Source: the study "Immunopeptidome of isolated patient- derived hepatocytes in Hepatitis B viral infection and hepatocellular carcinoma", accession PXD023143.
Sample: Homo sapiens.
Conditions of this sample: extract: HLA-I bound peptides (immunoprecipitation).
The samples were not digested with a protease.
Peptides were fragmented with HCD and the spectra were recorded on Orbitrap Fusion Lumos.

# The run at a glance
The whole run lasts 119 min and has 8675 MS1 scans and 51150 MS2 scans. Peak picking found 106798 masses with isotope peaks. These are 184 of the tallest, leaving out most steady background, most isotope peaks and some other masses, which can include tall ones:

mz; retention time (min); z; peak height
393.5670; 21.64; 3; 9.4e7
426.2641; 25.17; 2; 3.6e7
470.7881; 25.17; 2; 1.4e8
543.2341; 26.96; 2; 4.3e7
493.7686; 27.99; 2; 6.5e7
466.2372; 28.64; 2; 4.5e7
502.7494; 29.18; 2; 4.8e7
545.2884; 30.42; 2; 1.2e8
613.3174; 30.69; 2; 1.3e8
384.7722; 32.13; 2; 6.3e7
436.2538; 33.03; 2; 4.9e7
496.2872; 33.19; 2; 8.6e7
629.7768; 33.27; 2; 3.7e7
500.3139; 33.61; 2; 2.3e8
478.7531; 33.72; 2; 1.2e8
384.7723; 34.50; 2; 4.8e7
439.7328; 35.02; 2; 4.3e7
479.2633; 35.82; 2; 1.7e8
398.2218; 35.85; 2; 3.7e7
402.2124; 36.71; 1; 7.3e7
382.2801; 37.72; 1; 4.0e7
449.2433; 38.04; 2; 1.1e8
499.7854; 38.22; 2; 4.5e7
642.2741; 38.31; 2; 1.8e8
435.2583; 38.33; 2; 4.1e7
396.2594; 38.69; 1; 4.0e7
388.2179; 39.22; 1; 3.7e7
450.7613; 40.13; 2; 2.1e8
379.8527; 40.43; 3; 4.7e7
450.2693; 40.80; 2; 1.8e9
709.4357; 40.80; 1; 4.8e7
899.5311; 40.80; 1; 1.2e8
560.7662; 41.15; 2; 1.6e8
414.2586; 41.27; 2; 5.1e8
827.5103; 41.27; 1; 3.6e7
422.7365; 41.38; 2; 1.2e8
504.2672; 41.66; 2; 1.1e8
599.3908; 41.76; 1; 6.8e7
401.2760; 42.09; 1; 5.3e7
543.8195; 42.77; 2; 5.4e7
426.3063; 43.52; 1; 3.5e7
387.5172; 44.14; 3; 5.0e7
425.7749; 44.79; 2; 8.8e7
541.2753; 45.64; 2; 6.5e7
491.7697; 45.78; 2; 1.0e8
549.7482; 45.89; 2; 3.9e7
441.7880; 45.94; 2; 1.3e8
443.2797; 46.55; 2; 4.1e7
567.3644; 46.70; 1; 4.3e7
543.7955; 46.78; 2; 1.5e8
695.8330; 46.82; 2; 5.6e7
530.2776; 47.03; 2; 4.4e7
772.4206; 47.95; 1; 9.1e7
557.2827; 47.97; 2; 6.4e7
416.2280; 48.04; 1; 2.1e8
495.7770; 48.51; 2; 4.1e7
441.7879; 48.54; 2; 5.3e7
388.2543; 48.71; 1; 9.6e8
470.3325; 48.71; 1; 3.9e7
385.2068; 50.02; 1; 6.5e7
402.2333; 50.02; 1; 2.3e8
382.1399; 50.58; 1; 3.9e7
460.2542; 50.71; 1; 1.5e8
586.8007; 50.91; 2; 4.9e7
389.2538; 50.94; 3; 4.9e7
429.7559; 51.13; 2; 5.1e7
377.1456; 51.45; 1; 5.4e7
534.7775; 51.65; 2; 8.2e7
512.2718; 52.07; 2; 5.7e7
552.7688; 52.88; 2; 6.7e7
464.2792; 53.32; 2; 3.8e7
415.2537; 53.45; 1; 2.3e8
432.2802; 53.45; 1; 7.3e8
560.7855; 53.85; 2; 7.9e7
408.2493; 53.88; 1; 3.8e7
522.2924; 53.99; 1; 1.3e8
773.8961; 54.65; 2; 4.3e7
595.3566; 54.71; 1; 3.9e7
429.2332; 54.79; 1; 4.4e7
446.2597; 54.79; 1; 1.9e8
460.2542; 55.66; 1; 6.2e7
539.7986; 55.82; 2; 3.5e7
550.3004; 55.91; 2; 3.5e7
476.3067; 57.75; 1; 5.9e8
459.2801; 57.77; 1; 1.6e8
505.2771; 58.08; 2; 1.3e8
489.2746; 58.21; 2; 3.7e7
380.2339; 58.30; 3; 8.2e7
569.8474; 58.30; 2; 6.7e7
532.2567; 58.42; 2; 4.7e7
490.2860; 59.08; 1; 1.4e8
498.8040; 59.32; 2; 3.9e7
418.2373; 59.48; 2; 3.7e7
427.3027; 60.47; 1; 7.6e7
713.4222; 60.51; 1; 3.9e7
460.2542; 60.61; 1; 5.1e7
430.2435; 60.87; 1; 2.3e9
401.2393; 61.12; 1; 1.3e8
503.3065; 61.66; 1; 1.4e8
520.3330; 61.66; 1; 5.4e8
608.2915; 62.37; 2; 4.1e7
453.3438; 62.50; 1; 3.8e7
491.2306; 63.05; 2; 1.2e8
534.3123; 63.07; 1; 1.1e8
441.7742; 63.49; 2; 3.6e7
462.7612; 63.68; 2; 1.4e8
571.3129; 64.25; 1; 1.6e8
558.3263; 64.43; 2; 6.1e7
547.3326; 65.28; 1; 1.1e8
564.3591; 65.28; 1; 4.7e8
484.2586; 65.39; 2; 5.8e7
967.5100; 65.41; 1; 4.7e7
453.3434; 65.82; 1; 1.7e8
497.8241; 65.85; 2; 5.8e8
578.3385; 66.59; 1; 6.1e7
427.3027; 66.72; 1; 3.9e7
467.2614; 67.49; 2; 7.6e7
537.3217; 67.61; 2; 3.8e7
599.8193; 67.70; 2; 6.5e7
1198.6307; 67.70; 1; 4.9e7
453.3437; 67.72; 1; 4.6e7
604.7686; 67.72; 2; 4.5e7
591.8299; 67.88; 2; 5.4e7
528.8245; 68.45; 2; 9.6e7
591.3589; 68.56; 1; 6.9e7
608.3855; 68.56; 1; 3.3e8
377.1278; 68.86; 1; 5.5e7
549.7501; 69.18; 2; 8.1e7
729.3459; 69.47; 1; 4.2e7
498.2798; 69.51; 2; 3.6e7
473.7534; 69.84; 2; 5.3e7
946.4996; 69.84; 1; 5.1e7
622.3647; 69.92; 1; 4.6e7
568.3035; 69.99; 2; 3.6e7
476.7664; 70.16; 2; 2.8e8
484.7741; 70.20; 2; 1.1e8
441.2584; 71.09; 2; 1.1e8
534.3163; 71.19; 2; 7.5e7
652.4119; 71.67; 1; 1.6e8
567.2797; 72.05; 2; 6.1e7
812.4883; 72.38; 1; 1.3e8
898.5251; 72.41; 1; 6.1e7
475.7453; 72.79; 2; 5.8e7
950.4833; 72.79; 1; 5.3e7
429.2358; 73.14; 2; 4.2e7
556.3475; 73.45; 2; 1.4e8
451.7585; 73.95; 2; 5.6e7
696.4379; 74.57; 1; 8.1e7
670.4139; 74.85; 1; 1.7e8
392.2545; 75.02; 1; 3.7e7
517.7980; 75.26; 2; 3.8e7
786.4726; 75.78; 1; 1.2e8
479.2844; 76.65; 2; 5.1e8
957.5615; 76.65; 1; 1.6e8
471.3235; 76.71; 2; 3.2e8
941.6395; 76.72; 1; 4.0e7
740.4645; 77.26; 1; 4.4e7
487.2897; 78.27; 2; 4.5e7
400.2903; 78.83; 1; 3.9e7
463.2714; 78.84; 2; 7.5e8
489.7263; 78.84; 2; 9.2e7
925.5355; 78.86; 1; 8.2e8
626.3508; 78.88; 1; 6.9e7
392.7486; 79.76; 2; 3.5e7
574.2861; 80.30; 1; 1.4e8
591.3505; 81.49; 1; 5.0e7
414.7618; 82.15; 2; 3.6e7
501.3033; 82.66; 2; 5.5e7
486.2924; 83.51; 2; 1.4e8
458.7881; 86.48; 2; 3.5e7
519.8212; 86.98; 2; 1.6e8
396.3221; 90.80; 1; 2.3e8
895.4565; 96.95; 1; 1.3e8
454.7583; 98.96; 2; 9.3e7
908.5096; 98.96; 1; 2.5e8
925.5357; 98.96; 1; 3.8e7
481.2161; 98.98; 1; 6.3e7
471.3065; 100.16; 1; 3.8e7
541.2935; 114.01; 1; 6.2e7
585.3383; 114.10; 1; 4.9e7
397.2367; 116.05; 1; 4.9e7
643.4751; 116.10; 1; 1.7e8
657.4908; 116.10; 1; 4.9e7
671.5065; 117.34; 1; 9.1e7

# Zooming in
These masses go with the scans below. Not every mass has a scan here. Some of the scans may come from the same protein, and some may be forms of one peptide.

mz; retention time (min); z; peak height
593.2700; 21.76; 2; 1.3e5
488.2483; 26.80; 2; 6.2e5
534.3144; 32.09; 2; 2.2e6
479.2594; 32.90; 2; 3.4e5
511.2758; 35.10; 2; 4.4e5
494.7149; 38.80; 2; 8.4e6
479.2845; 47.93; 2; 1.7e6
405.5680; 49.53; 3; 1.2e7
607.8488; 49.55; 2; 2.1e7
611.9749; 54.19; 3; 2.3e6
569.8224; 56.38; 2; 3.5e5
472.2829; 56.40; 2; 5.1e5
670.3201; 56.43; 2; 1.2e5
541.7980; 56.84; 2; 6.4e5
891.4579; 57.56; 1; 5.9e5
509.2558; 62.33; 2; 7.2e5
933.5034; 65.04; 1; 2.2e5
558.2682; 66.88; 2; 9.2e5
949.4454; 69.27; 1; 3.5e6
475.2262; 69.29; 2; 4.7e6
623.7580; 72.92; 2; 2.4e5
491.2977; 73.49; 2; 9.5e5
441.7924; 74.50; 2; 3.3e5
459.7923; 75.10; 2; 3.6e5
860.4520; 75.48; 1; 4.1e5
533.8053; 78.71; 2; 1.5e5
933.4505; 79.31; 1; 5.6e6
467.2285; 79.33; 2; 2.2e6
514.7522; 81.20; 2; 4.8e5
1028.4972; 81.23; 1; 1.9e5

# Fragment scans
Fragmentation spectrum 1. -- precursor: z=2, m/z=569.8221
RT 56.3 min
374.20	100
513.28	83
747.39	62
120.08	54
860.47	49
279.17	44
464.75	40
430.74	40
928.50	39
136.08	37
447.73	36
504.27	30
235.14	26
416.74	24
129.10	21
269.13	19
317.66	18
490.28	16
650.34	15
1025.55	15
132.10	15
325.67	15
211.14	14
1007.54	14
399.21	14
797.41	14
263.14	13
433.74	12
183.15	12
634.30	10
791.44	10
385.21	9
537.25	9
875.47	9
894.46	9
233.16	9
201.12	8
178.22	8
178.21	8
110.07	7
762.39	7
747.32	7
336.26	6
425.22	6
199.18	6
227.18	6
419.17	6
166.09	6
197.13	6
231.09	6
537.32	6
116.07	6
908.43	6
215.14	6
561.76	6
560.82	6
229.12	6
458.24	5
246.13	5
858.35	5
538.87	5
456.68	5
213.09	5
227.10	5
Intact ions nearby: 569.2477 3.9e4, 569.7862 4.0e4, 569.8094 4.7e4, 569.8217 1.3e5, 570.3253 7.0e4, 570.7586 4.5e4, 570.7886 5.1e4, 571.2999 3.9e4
Annotated peaks: 132.10 y1 +I; 279.17 y2 +F; 791.44 y6; 928.50 y7 +H; 464.75 y7^2; 1025.55 y8 +P; 513.28 y8^2; 211.14 b2 +LP; 747.39 b6; 374.20 b6^2; 860.47 b7 +I; 430.74 b7^2; 1007.54 b8 +F; 504.27 b8^2; 183.15 a2; 560.82 precursor-H2O^2; 201.12 internal-DI-CO; 229.12 internal-DI; 537.25 internal-HRQD; 634.30 internal-PHRQD; 110.07 immonium H; 120.08 immonium F
Proposed peptide: LPHRQDIFI
Posterior probability: 90%
From: Zinc finger protein 354C (ZNF354C, Q86Y25)

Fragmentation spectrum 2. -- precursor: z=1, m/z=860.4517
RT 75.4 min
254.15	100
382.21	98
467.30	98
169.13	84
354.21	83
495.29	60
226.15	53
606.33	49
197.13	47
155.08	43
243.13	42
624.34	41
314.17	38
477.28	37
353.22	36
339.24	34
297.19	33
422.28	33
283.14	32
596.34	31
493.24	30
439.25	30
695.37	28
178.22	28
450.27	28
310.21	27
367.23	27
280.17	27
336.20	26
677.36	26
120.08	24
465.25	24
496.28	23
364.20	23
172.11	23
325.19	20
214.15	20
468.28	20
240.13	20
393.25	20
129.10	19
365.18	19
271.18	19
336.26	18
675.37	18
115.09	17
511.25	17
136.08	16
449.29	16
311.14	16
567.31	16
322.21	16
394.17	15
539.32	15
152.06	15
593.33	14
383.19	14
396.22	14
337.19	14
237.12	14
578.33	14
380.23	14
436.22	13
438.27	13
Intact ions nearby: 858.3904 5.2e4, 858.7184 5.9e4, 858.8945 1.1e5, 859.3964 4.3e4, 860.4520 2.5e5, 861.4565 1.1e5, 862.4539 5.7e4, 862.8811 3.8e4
Annotated peaks: 237.12 y2 +AF; 675.37 y6; 283.14 b4; 382.21 b5 +V; 495.29 b6 +L; 624.34 b7 +E; 695.37 b8 +A; 364.20 b5-H2O; 477.28 b6-H2O; 606.33 b7-H2O; 677.36 b8-H2O; 354.21 a5; 467.30 a6; 596.34 a7; 254.15 internal-GPV; 310.21 internal-PVL; 314.17 internal-LEA; 325.19 internal-AGPV; 367.23 internal-GPVL; 439.25 internal-PVLE; 120.08 immonium F
Proposed peptide: GAGPVLEAF
Posterior probability: 90%

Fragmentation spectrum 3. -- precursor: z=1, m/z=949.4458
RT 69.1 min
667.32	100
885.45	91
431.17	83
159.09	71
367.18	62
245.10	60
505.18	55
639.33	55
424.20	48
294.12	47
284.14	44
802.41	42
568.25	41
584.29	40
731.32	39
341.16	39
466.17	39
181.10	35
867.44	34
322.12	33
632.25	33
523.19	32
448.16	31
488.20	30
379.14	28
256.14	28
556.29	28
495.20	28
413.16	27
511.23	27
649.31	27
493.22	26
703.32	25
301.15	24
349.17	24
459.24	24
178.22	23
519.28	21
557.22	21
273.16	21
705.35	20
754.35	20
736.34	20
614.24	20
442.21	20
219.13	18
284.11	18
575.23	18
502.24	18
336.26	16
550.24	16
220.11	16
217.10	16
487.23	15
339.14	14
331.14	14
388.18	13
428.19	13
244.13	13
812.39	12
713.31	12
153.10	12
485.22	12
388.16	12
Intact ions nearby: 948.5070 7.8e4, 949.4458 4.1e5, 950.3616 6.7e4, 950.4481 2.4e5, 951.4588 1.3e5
Annotated peaks: 219.13 y2 +SI; 519.28 y6; 705.35 y7 +W; 802.41 y8 +P; 245.10 b2 +M(+15.99)P; 431.17 b3 +W; 488.20 b4 +G; 575.23 b5 +S; 632.25 b6 +G; 731.32 b7 +V; 181.10 b2-CH4SO; 367.18 b3-CH4SO; 424.20 b4-CH4SO; 511.23 b5-CH4SO; 557.22 b5-H2O; 568.25 b6-CH4SO; 614.24 b6-H2O; 667.32 b7-CH4SO; 713.31 b7-H2O; 754.35 b8-CH4SO; 217.10 a2; 703.32 a7; 885.45 precursor-CH4SO; 244.13 internal-SGV; 301.15 internal-GSGV; 331.14 internal-WGS; 341.16 internal-PWG; 428.19 internal-PWGS; 485.22 internal-PWGSG; 584.29 internal-PWGSGV; 159.09 immonium W
Proposed peptide: M(+15.99)PWGSGVSI
Posterior probability: 99%
From: 7-alpha-hydroxycholest-4-en-3-one 12-alpha-hydroxylase (CYP8B1, Q9UNU6)

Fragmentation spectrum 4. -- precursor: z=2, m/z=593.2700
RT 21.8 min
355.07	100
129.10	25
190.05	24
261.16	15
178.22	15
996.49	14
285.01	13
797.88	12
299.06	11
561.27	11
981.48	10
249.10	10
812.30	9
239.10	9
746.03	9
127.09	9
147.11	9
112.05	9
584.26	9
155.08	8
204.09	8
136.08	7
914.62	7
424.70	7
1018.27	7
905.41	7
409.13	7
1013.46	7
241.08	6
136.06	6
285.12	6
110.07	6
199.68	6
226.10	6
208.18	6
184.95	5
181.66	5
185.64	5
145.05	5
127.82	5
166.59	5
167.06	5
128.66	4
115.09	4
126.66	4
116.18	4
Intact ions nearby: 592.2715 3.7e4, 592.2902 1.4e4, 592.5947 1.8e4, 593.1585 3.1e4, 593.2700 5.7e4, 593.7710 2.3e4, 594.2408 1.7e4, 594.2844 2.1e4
Annotated peaks: 147.11 y1 +K; 261.16 y2 +N; 996.49 y8; 190.05 b1 +(+42.01)-M(+15.99); 812.30 b6; 129.10 y1-H2O; 241.08 b2-CH4SO; 561.27 precursor-CH4SO^2; 584.26 precursor-H2O^2; 110.07 immonium H
Proposed peptide: (+42.01)-M(+15.99)DQNQHLNK
Posterior probability: 60%
Alternative assignments: something unlisted (40%)
From: Solute carrier organic anion transporter family member 1B1 (SLCO1B1, Q9Y6L6), if the peptide is right

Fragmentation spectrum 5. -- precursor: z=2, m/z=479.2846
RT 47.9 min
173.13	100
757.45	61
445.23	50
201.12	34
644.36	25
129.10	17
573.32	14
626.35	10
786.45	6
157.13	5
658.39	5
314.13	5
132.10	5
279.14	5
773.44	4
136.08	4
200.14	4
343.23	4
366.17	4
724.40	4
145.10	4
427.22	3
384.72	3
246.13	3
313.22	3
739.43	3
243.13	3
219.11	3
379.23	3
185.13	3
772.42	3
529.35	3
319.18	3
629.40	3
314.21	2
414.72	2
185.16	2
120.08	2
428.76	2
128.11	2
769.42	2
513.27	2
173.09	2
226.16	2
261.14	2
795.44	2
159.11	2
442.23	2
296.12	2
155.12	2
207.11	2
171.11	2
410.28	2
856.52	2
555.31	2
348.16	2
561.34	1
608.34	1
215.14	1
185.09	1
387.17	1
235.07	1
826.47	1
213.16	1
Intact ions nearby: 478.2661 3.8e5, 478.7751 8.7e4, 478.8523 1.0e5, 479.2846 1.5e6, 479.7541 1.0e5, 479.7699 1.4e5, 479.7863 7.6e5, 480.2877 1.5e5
Annotated peaks: 132.10 y1 +L; 261.14 y2 +E; 445.23 y4 +PS; 573.32 y5 +K; 644.36 y6 +A; 757.45 y7 +I; 379.23 y7^2; 856.52 y8 +V; 428.76 y8^2; 201.12 b2 +TV; 314.21 b3 +I; 826.47 b8; 243.13 y2-H2O; 427.22 y4-H2O; 555.31 y5-H2O; 626.35 y6-H2O; 739.43 y7-H2O; 173.13 a2; 157.13 internal-IA-CO; 185.09 internal-PS; 185.13 internal-IA; 185.16 internal-VI-CO; 200.14 internal-AK; 213.16 internal-VI; 226.16 internal-KP; 296.12 internal-PSE-H2O; 313.22 internal-IAK; 314.13 internal-PSE; 410.28 internal-IAKP; 442.23 internal-KPSE
Proposed peptide: TVIAKPSEL
Posterior probability: 99%
From: 2-aminomuconic semialdehyde dehydrogenase (ALDH8A1, Q9H2A2)

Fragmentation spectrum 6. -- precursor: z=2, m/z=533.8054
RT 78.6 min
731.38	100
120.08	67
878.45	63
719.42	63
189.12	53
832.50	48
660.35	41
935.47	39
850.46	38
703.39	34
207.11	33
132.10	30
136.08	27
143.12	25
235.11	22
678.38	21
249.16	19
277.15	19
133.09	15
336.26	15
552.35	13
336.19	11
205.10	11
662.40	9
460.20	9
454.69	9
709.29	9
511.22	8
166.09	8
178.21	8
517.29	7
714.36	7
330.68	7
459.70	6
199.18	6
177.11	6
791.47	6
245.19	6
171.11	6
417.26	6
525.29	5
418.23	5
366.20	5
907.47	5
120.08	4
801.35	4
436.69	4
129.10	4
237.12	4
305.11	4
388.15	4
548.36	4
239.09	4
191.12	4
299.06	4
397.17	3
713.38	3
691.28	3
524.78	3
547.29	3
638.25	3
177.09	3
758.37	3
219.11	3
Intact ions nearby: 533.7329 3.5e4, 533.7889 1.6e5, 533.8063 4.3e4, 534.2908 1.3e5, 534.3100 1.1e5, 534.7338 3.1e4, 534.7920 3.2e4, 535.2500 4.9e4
Annotated peaks: 132.10 y1 +L; 245.19 y2 +L; 548.36 y4 +FR; 662.40 y5 +N; 719.42 y6 +G; 832.50 y7 +I; 235.11 b2 +AY; 207.11 a2; 417.26 internal-FRL; 120.08 immonium F; 136.08 immonium Y
Proposed peptide: AYIGNFRLL
Posterior probability: 99%
From: TLC domain-containing protein 4 (TLCD4, Q96MV1)

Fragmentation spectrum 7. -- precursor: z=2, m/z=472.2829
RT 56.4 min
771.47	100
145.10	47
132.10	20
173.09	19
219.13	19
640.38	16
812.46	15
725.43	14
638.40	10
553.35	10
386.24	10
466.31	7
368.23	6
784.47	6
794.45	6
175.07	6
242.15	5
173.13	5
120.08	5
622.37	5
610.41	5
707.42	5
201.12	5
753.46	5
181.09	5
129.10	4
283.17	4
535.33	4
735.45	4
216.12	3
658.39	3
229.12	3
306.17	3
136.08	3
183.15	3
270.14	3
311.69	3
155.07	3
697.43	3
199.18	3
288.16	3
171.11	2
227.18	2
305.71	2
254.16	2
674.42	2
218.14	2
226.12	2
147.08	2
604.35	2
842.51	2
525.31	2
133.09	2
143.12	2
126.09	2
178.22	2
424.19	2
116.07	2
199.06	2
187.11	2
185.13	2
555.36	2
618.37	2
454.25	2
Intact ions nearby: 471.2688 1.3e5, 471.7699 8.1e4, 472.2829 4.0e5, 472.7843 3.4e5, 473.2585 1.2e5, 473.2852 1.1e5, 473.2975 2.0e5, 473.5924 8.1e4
Annotated peaks: 132.10 y1 +L; 219.13 y2 +S; 306.17 y3 +S; 674.42 y6 +RVL; 771.47 y7 +P; 386.24 y7^2; 842.51 y8 +A; 173.09 b2 +TA; 270.14 b3 +P; 525.31 b5 +RV; 638.40 b6 +L; 725.43 b7 +S; 812.46 b8 +S; 201.12 y2-H2O; 288.16 y3-H2O; 753.46 y7-H2O; 707.42 b7-H2O; 794.45 b8-H2O; 145.10 a2; 242.15 a3; 610.41 a6; 697.43 a7; 784.47 a8; 147.08 internal-SS-CO; 175.07 internal-SS; 254.16 internal-PR; 466.31 internal-PRVL; 553.35 internal-PRVLS; 640.38 internal-PRVLSS
Proposed peptide: TAPRVLSSL
Posterior probability: 99%
From: WD repeat and SOCS box-containing protein 2 (WSB2, Q9NYS7)

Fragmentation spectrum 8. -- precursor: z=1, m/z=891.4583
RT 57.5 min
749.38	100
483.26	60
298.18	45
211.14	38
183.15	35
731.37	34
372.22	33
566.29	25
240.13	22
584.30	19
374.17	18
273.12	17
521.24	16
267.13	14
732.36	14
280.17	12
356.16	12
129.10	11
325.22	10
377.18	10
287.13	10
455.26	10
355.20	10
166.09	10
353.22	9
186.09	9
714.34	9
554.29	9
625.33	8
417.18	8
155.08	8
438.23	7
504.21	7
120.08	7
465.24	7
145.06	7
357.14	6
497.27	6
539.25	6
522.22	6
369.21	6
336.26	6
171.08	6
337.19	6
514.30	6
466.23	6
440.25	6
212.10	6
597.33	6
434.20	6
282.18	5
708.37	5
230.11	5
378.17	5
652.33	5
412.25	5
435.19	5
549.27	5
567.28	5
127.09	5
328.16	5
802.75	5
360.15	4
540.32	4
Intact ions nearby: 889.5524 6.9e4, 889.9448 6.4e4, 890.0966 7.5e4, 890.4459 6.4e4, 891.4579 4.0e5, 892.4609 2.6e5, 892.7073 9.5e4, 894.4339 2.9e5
Annotated peaks: 166.09 y1 +F; 267.13 y2 +T; 539.25 y5 +SGQ; 652.33 y6 +L; 749.38 y7 +P; 240.13 b3 +AAP; 353.22 b4 +L; 440.25 b5 +S; 497.27 b6 +G; 625.33 b7 +Q; 377.18 y3-H2O; 434.20 y4-H2O; 435.19 y4-NH3; 521.24 y5-H2O; 522.22 y5-NH3; 731.37 y7-H2O; 732.36 y7-NH3; 708.37 b8-H2O; 325.22 a4; 412.25 a5; 597.33 a7; 273.12 internal-SGQ; 280.17 internal-PLS-H2O; 282.18 internal-APL; 287.13 internal-GQT; 298.18 internal-PLS; 355.20 internal-PLSG; 369.21 internal-APLS; 374.17 internal-SGQT; 483.26 internal-PLSGQ; 584.30 internal-PLSGQT; 120.08 immonium F
Proposed peptide: AAPLSGQTF
Posterior probability: 99%
From: Transcription factor Sp1 (SP1, P08047)

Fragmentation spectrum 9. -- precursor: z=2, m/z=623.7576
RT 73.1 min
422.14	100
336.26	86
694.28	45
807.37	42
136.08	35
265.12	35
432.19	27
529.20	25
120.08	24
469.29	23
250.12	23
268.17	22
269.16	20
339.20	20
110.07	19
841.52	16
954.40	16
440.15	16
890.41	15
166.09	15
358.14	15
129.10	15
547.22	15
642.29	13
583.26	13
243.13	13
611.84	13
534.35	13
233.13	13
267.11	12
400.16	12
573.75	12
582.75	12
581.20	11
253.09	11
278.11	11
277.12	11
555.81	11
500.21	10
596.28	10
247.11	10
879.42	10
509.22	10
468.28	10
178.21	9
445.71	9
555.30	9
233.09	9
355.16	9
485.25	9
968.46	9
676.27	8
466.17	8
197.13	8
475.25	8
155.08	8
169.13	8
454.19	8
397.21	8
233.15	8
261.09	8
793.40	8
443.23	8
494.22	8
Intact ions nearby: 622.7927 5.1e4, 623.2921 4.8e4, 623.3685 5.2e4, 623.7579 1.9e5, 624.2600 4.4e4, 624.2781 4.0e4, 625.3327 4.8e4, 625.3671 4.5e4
Annotated peaks: 166.09 y1 +F; 432.19 y3 +HE; 547.22 y4 +D; 694.28 y5 +F; 807.37 y6 +I; 954.40 y7 +M(+15.99); 440.15 b3 +EYM(+15.99); 277.12 y2-H2O; 529.20 y4-H2O; 676.27 y5-H2O; 890.41 y7-CH4SO; 422.14 b3-H2O; 265.12 a2; 253.09 internal-DH; 267.11 internal-HE; 400.16 internal-FDH; 110.07 immonium H; 120.08 immonium F; 136.08 immonium Y
Proposed peptide: EYM(+15.99)IFDHEF
Posterior probability: 99%
From: General vesicular transport factor p115 (USO1, O60763)

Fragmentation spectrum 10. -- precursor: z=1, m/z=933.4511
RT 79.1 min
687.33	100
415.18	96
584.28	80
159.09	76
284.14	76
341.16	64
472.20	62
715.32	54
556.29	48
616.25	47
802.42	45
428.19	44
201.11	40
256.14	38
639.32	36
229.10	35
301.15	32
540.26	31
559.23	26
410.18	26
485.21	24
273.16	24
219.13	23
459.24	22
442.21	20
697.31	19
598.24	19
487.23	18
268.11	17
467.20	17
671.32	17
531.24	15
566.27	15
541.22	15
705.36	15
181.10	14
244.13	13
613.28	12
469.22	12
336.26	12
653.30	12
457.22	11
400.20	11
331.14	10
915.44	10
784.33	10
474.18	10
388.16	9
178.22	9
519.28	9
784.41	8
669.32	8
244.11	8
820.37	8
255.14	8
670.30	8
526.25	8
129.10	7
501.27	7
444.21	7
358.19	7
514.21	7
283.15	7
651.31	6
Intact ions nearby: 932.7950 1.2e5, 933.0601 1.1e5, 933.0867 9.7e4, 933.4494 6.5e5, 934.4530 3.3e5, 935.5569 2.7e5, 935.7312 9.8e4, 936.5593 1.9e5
Against scan 3, this peptide measures about 15.99 Da lighter. Shared peaks include that scan's y2, y6 and y7. Shifted by that mass: that scan's b2 to 229.10, b3 to 415.18, b4 to 472.20, b5 to 559.23, b6 to 616.25.
Annotated peaks: 219.13 y2 +SI; 519.28 y6; 705.36 y7 +W; 229.10 b2 +MP; 415.18 b3 +W; 472.20 b4 +G; 559.23 b5 +S; 616.25 b6 +G; 715.32 b7 +V; 501.27 y6-H2O; 541.22 b5-H2O; 598.24 b6-H2O; 697.31 b7-H2O; 201.11 a2; 444.21 a4; 531.24 a5; 687.33 a7; 915.44 precursor-H2O; 244.13 internal-SGV; 301.15 internal-GSGV; 331.14 internal-WGS; 341.16 internal-PWG; 388.16 internal-WGSG; 428.19 internal-PWGS; 485.21 internal-PWGSG; 584.28 internal-PWGSGV; 159.09 immonium W
Proposed peptide: MPWGSGVSI
Posterior probability: 99%
From: 7-alpha-hydroxycholest-4-en-3-one 12-alpha-hydroxylase (CYP8B1, Q9UNU6)

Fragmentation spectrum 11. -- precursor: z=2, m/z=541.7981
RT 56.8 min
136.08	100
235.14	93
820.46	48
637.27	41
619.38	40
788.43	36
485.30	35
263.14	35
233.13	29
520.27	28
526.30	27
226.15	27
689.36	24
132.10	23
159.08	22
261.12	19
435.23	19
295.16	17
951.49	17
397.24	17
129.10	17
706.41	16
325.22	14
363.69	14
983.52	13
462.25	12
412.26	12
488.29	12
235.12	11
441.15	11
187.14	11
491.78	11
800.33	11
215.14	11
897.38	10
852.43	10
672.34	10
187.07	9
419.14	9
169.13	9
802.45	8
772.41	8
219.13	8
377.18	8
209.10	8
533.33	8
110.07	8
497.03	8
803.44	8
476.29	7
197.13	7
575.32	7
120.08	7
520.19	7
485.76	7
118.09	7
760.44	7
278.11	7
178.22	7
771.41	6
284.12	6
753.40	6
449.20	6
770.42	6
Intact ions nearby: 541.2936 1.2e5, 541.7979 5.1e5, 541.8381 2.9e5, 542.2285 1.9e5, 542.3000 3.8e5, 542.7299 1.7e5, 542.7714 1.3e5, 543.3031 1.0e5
Annotated peaks: 132.10 y1 +L; 295.16 y2 +Y; 619.38 y5 +PKV; 706.41 y6 +S; 820.46 y7 +N; 983.52 y8 +Y; 263.14 b2 +VY; 377.18 b3 +N; 689.36 b6 +SPK; 788.43 b7 +V; 951.49 b8 +Y; 802.45 y7-H2O; 803.44 y7-NH3; 672.34 b6-NH3; 770.42 b7-H2O; 771.41 b7-NH3; 235.14 a2; 760.44 a7; 226.15 internal-PK; 278.11 internal-YN; 325.22 internal-PKV; 412.26 internal-SPKV; 488.29 internal-PKVY; 136.08 immonium Y
Proposed peptide: VYNSPKVYL
Posterior probability: 99%
From: Olfactomedin-like protein 1 (OLFML1, Q6UWY5)

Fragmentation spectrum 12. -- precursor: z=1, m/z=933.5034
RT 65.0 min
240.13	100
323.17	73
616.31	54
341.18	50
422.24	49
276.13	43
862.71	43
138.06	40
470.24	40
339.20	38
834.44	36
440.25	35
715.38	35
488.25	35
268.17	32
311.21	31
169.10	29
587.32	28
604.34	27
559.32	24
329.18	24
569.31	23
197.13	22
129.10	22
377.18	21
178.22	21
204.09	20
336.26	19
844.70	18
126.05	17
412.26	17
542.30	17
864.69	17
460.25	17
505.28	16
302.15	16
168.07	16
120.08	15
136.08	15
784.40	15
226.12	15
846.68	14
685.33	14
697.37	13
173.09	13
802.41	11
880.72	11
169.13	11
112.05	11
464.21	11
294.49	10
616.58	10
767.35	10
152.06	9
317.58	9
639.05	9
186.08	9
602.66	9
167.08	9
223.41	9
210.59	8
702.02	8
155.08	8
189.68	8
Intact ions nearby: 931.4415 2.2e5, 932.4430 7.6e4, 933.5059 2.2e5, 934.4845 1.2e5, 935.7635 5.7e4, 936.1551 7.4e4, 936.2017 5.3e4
Annotated peaks: 834.44 y8; 197.13 b2 +VP; 268.17 b3 +A; 339.20 b4 +A; 440.25 b5 +T; 587.32 b6 +F; 715.38 b7 +Q; 802.41 b8 +S; 329.18 y3-H2O; 422.24 b5-H2O; 569.31 b6-H2O; 697.37 b7-H2O; 784.40 b8-H2O; 169.13 a2; 311.21 a4; 412.26 a5; 559.32 a6; 240.13 internal-PAA; 341.18 internal-PAAT; 377.18 internal-TFQ; 464.21 internal-TFQS; 488.25 internal-PAATF; 616.31 internal-PAATFQ; 120.08 immonium F
Proposed peptide: VPAATFQSI
Posterior probability: 99%
From: E1A-binding protein p400 (EP400, Q96L91)

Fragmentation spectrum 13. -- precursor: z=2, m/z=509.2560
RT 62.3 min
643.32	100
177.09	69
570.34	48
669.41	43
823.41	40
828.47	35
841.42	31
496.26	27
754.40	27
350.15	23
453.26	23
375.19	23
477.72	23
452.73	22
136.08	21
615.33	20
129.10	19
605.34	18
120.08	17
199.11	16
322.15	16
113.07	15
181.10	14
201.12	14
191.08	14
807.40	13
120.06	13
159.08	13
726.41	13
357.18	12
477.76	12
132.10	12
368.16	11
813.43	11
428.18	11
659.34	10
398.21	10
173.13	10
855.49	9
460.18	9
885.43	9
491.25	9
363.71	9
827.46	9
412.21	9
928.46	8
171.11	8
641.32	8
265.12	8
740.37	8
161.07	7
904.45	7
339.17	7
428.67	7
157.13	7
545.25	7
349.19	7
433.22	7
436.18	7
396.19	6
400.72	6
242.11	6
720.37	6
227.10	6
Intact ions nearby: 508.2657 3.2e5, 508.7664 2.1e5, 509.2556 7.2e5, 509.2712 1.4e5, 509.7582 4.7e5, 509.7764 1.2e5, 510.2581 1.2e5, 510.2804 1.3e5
Annotated peaks: 177.09 y2 +SA; 375.19 y4 +PT; 349.19 b3 +KGY; 496.26 b4 +F; 643.32 b5 +F; 740.37 b6 +P; 841.42 b7 +T; 928.46 b8 +S; 159.08 y2-H2O; 357.18 y4-H2O; 823.41 b7-H2O; 412.21 b7-H2O^2; 615.33 a5; 813.43 a7; 368.16 internal-GYF; 120.08 immonium F; 136.08 immonium Y
Proposed peptide: KGYFFPTSA
Posterior probability: 99%
From: 7-dehydrocholesterol reductase (DHCR7, Q9UBM7)

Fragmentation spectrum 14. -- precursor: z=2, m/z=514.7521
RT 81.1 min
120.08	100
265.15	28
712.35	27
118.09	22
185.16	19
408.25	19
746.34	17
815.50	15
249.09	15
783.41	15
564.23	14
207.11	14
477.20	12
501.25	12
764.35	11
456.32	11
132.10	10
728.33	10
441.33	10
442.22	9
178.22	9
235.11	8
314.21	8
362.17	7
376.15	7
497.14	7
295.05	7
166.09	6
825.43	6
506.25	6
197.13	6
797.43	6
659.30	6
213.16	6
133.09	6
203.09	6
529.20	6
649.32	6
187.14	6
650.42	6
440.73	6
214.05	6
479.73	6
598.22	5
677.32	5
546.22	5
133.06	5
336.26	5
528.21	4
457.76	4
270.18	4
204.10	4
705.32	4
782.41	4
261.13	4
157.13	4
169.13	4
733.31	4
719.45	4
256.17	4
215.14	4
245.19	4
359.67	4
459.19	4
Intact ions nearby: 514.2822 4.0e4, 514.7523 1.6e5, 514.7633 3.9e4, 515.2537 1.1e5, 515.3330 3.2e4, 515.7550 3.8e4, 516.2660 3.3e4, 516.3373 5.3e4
Annotated peaks: 118.09 y1 +V; 265.15 y2 +F; 249.09 b2 +TM(+15.99); 362.17 b3 +L; 477.20 b4 +D; 564.23 b5 +S; 677.32 b6 +L; 764.35 b7 +S; 649.32 y6-H2O; 459.19 b4-H2O; 546.22 b5-H2O; 659.30 b6-H2O; 746.34 b7-H2O; 207.11 internal-SF-CO; 235.11 internal-SF; 261.13 internal-M(+15.99)L; 376.15 internal-M(+15.99)LD; 120.08 immonium F
Proposed peptide: TM(+15.99)LDSLSFV
Posterior probability: 99%
From: 7-alpha-hydroxycholest-4-en-3-one 12-alpha-hydroxylase (CYP8B1, Q9UNU6)

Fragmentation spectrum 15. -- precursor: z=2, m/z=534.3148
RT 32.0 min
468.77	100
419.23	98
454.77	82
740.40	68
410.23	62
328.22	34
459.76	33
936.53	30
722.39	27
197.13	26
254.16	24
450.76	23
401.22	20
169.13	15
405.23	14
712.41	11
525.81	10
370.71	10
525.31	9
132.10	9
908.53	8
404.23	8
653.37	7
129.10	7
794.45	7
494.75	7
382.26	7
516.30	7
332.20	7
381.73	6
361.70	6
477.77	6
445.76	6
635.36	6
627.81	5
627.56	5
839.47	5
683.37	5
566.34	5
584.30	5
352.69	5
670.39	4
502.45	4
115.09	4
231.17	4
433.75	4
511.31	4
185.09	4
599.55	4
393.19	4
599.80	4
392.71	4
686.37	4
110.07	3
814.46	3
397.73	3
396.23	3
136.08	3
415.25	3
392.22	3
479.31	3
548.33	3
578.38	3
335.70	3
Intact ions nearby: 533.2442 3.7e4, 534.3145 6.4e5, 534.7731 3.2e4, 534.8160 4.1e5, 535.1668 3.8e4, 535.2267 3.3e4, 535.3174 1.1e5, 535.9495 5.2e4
Annotated peaks: 132.10 y1 +I; 231.17 y2 +V; 328.22 y3 +P; 415.25 y4 +S; 686.37 y7 +PSS; 814.46 y8 +K; 254.16 b2 +RP; 382.26 b3 +K; 479.31 b4 +P; 566.34 b5 +S; 653.37 b6 +S; 740.40 b7 +S; 370.71 b7^2; 419.23 b8^2 +P; 936.53 b9 +V; 468.77 b9^2; 548.33 b5-H2O; 635.36 b6-H2O; 722.39 b7-H2O; 361.70 b7-H2O^2; 410.23 b8-H2O^2; 459.76 b9-H2O^2; 712.41 a7; 908.53 a9; 525.31 precursor-H2O^2; 169.13 internal-PV-CO; 185.09 internal-PS; 197.13 internal-PV; 584.30 internal-PKPSSS; 525.81 precursor-H2O^2 13C
Proposed peptide: RPKPSSSPVI
Posterior probability: 99%
From: Poly(rC)-binding protein 2 (PCBP2, Q15366)

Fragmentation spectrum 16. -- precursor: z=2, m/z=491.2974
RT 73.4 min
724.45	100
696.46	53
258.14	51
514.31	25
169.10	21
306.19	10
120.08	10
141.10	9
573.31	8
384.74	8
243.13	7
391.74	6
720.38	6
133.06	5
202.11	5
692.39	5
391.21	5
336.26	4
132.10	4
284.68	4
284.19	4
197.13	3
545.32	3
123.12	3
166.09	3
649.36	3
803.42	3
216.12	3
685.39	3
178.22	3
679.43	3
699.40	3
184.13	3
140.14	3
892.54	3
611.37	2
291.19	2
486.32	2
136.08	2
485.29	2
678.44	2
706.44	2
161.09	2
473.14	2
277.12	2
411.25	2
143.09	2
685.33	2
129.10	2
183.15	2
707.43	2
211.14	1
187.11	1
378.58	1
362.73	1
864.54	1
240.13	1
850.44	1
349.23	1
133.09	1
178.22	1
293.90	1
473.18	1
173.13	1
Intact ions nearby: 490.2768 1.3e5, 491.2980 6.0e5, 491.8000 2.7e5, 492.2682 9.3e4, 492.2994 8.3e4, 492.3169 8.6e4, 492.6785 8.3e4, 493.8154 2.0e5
Annotated peaks: 161.09 y2 +AA; 258.14 y3 +P; 514.31 b4; 611.37 b5 +P; 306.19 b5^2; 724.45 b6 +L; 362.73 b6^2; 411.25 b7^2 +P; 892.54 b8 +A; 240.13 y3-H2O; 349.23 b3-H2O; 706.44 b6-H2O; 486.32 a4; 696.46 a6; 864.54 a8; 141.10 internal-PA-CO; 169.10 internal-PA; 183.15 internal-PL-CO; 211.14 internal-PL; 120.08 immonium F
Proposed peptide: RPLFPLPAA
Posterior probability: 99%
From: NFU1 iron-sulfur cluster scaffold homolog, mitochondrial (NFU1, Q9UMS0)

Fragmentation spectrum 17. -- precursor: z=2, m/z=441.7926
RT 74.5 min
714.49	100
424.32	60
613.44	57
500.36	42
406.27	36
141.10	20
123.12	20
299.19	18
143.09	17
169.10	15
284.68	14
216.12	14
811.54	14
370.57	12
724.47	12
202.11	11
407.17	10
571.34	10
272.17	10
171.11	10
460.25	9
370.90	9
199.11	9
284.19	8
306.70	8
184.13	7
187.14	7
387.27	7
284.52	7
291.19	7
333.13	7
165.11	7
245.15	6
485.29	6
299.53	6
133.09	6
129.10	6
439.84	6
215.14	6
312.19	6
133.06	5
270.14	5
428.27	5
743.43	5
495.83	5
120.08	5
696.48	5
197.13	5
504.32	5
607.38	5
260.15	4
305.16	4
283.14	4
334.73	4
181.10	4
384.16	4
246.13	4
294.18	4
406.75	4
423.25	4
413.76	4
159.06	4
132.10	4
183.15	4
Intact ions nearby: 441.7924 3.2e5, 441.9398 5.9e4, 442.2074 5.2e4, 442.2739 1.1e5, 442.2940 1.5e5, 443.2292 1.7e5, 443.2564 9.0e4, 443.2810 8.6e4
Annotated peaks: 387.27 y3 +RLV; 500.36 y4 +L; 613.44 y5 +L; 714.49 y6 +T; 811.54 y7 +P; 406.27 y7^2; 169.10 b2 +AP; 270.14 b3 +T; 696.48 y6-H2O; 141.10 a2; 171.11 internal-PT-CO; 181.10 internal-PT-H2O; 187.14 internal-TL-CO; 197.13 internal-TL-H2O; 199.11 internal-PT; 215.14 internal-TL; 294.18 internal-PTL-H2O; 312.19 internal-PTL
Proposed peptide: APTLLRLV
Posterior probability: 99%
From: 7-alpha-hydroxycholest-4-en-3-one 12-alpha-hydroxylase (CYP8B1, Q9UNU6)

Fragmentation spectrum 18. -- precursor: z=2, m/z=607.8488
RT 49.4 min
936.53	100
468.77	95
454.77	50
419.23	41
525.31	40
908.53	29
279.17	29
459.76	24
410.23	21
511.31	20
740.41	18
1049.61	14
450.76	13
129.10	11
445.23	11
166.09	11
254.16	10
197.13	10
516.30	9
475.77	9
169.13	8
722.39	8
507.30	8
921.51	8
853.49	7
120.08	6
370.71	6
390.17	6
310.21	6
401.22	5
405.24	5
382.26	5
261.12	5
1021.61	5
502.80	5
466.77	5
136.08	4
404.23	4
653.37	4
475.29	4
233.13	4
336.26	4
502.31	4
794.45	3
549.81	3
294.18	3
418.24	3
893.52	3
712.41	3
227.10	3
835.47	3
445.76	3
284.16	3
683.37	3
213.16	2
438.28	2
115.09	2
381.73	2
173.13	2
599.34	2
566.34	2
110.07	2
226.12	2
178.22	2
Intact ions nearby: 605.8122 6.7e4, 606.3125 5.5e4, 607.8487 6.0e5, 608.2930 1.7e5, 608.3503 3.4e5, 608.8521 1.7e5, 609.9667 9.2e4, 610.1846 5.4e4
Relative to scan 15, this peptide measures about 147.07 Da heavier. Shared peaks include that scan's b3, b5, b6, b7, b7^2, b8^2, b9 and b9^2. Moved by the same mass: that scan's y1 to 279.17 (y2 here), y3 to 475.29 (y4 here).
Annotated peaks: 166.09 y1 +F; 279.17 y2 +I; 475.29 y4 +PV; 254.16 b2 +RP; 382.26 b3 +K; 566.34 b5 +PS; 653.37 b6 +S; 740.41 b7 +S; 370.71 b7^2; 419.23 b8^2 +P; 936.53 b9 +V; 468.77 b9^2; 1049.61 b10 +I; 525.31 b10^2; 722.39 b7-H2O; 410.23 b8-H2O^2; 459.76 b9-H2O^2; 516.30 b10-H2O^2; 712.41 a7; 908.53 a9; 1021.61 a10; 169.13 internal-PV-CO; 197.13 internal-PV; 213.16 internal-VI; 284.16 internal-SPV; 310.21 internal-PVI; 120.08 immonium F
Proposed peptide: RPKPSSSPVIF
Posterior probability: 99%
From: Poly(rC)-binding protein 2 (PCBP2, Q15366)

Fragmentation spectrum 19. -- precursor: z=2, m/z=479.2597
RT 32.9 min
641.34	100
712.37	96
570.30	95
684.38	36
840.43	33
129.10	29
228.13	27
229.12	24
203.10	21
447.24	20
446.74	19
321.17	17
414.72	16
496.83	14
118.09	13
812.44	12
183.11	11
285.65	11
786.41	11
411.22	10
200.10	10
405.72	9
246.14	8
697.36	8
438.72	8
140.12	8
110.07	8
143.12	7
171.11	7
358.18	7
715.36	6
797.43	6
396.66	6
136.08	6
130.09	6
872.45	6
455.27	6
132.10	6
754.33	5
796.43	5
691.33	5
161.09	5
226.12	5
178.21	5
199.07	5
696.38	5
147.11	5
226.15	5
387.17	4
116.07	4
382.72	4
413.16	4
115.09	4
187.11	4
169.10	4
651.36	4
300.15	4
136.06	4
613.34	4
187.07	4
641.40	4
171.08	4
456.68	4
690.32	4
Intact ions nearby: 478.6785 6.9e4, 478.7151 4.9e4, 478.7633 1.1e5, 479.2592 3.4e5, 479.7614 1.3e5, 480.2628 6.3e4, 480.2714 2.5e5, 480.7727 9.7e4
Annotated peaks: 118.09 y1 +V; 246.14 y2 +Q; 455.27 b4; 570.30 b5 +D; 285.65 b5^2; 641.34 b6 +A; 321.17 b6^2; 712.37 b7 +A; 840.43 b8 +Q; 228.13 y2-H2O; 229.12 y2-NH3; 300.15 y3-NH3; 613.34 a6; 684.38 a7; 812.44 a8; 187.07 internal-DA; 200.10 internal-AQ
Proposed peptide: RLANDAAQV
Posterior probability: 99%
From: ATP-dependent translocase ABCB1 (ABCB1, P08183)

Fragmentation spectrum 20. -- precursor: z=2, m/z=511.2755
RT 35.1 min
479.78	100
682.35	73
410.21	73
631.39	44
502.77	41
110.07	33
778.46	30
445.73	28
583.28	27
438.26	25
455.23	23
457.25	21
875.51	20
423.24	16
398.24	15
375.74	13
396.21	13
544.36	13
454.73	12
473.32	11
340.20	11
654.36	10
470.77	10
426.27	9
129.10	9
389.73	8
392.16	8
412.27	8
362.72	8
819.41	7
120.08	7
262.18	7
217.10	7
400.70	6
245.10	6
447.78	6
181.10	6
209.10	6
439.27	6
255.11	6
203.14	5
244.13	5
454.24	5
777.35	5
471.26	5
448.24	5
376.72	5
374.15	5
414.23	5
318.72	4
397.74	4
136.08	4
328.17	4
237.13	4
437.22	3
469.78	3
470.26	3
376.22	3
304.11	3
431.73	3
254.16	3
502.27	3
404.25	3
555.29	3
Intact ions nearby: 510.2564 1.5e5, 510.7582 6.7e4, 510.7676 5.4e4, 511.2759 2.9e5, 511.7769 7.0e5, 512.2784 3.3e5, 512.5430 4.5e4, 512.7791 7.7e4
Annotated peaks: 203.14 y2 +AL; 340.20 y3 +H; 439.27 y4 +V; 454.24 b4; 583.28 b5 +E; 682.35 b6 +V; 819.41 b7 +H; 410.21 b7^2; 445.73 b8^2 +A; 555.29 a5; 654.36 a6; 502.27 precursor-H2O^2; 110.07 immonium H
Proposed peptide: RAPEEVHAL
Posterior probability: 99%
From: Protein C-mannosyl-transferase DPY19L3 (DPY19L3, Q6ZPD9)
Likely co-fragmented peptide: M(+15.99)PFSAGKRI [z=2] - 245.10 b2; 392.16 b3; 473.32 y4; 544.36 y5; 631.39 y6; 778.46 y7; 875.51 y8

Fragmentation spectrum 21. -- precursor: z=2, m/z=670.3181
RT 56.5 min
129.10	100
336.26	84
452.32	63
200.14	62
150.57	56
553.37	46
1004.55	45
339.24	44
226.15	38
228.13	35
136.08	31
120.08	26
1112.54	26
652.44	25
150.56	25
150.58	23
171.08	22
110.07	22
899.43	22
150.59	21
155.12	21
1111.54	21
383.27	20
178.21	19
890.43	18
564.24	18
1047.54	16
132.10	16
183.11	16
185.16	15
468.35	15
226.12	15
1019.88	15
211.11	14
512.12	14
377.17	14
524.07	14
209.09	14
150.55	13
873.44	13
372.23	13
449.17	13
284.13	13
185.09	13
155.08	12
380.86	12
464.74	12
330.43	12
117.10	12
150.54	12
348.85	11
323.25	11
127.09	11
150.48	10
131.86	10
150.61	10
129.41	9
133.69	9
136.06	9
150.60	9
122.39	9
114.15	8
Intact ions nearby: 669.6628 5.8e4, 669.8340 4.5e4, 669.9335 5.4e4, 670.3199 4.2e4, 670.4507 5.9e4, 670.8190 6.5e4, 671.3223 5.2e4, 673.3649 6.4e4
Annotated peaks: -
Proposed peptide: no peptide assigned

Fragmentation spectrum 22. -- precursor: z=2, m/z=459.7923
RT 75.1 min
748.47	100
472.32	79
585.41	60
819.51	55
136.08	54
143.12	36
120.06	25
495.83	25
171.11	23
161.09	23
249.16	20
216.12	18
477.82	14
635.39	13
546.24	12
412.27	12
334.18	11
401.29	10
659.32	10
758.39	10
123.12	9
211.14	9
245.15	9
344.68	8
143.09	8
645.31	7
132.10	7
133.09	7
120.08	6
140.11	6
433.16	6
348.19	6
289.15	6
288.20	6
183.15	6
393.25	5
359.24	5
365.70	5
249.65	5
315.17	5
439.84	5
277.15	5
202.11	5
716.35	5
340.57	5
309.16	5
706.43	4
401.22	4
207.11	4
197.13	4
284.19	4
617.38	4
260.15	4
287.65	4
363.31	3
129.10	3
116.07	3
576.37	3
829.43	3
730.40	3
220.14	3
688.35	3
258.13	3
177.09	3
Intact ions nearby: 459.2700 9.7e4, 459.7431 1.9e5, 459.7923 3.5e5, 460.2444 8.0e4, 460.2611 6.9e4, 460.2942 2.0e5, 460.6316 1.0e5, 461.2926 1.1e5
Annotated peaks: 132.10 y1 +I; 288.20 y2 +R; 401.29 y3 +L; 472.32 y4 +A; 585.41 y5 +L; 748.47 y6 +Y; 819.51 y7 +A; 171.11 b2 +VA; 334.18 b3 +Y; 143.12 a2; 249.16 internal-YL-CO; 277.15 internal-YL; 348.19 internal-AYL; 136.08 immonium Y
Proposed peptide: VAYLALRI
Posterior probability: 99%
From: Very-long-chain 3-oxoacyl-CoA reductase (HSD17B12, Q53GQ0)

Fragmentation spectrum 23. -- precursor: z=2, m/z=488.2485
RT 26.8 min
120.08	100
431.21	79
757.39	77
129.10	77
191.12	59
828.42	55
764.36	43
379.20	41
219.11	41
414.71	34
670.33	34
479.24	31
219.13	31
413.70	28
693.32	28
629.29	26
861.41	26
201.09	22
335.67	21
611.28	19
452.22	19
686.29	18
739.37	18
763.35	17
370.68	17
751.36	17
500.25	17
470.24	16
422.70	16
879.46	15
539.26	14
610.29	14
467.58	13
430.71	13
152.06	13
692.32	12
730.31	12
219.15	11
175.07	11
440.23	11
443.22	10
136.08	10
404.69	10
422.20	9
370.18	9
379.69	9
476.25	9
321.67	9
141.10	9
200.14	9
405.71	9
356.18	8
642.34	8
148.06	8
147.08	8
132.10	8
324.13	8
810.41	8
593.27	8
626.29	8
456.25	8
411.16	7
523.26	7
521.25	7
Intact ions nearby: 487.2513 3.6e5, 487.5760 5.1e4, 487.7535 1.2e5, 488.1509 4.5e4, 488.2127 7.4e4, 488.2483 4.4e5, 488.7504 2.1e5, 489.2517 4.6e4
Annotated peaks: 132.10 y1 +L; 219.13 y2 +S; 443.22 y4 +HS; 500.25 y5 +G; 629.29 y6 +E; 757.39 y7 +K; 379.20 y7^2; 828.42 y8 +A; 414.71 y8^2; 219.11 b2 +FA; 476.25 b4 +KE; 670.33 b6 +GH; 335.67 b6^2; 422.70 b8^2 +SS; 611.28 y6-H2O; 739.37 y7-H2O; 370.68 y7-NH3^2; 810.41 y8-H2O; 405.71 y8-H2O^2; 370.18 b7-H2O^2; 413.70 b8-H2O^2; 191.12 a2; 642.34 a6; 479.24 precursor-H2O^2; 147.08 internal-SS-CO; 175.07 internal-SS; 200.14 internal-AK; 324.13 internal-EGH; 411.16 internal-EGHS; 452.22 internal-KEGH; 120.08 immonium F
Proposed peptide: FAKEGHSSL
Posterior probability: 99%
From: Solute carrier organic anion transporter family member 1B1 (SLCO1B1, Q9Y6L6) (or a close relative)

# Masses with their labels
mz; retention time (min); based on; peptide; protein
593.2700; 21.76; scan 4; (+42.01)-M(+15.99)DQNQHLNK (uncertain); SLCO1B1, if the peptide is right
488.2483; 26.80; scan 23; FAKEGHSSL; SLCO1B1 (or a close relative)
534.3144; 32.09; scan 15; RPKPSSSPVI; PCBP2
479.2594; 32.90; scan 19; RLANDAAQV; ABCB1
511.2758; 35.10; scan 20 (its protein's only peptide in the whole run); RAPEEVHAL; DPY19L3 (rests on one peptide)
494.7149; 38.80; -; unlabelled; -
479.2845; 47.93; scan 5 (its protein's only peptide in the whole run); TVIAKPSEL; ALDH8A1 (rests on one peptide)
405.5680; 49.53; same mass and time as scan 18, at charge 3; RPKPSSSPVIF; PCBP2
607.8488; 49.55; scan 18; RPKPSSSPVIF; PCBP2
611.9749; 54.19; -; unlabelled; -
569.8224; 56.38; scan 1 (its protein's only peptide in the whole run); LPHRQDIFI; ZNF354C (rests on one peptide)
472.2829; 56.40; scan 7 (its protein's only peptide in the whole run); TAPRVLSSL; WSB2 (rests on one peptide)
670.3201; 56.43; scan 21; unlabelled; -
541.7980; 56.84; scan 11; VYNSPKVYL; OLFML1
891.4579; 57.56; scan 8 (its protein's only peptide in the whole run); AAPLSGQTF; SP1 (rests on one peptide)
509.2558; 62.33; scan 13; KGYFFPTSA; DHCR7
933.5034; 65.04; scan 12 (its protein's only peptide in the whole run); VPAATFQSI; EP400 (rests on one peptide)
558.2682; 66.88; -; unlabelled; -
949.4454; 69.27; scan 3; M(+15.99)PWGSGVSI; CYP8B1
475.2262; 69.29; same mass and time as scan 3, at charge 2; M(+15.99)PWGSGVSI; CYP8B1
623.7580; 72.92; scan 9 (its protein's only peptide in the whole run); EYM(+15.99)IFDHEF; USO1 (rests on one peptide)
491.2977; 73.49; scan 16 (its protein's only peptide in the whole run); RPLFPLPAA; NFU1 (rests on one peptide)
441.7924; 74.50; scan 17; APTLLRLV; CYP8B1
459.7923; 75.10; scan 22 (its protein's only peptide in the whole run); VAYLALRI; HSD17B12 (rests on one peptide)
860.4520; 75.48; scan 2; GAGPVLEAF; -
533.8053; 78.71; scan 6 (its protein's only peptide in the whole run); AYIGNFRLL; TLCD4 (rests on one peptide)
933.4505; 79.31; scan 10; MPWGSGVSI; CYP8B1
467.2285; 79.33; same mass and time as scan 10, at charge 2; MPWGSGVSI; CYP8B1
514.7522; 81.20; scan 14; TM(+15.99)LDSLSFV; CYP8B1
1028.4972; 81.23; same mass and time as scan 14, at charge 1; TM(+15.99)LDSLSFV; CYP8B1

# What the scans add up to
- Scans 3, 10, 14 and 17: 3 peptides of 7-alpha-hydroxycholest-4-en-3-one 12-alpha-hydroxylase (CYP8B1, Q9UNU6). These scans cover residues 142-150, 353-360 and 431-439 of its 501 residues.
- Scans 15 and 18: 2 peptides of Poly(rC)-binding protein 2 (PCBP2, Q15366). These scans cover residues 183-193 of its 365 residues.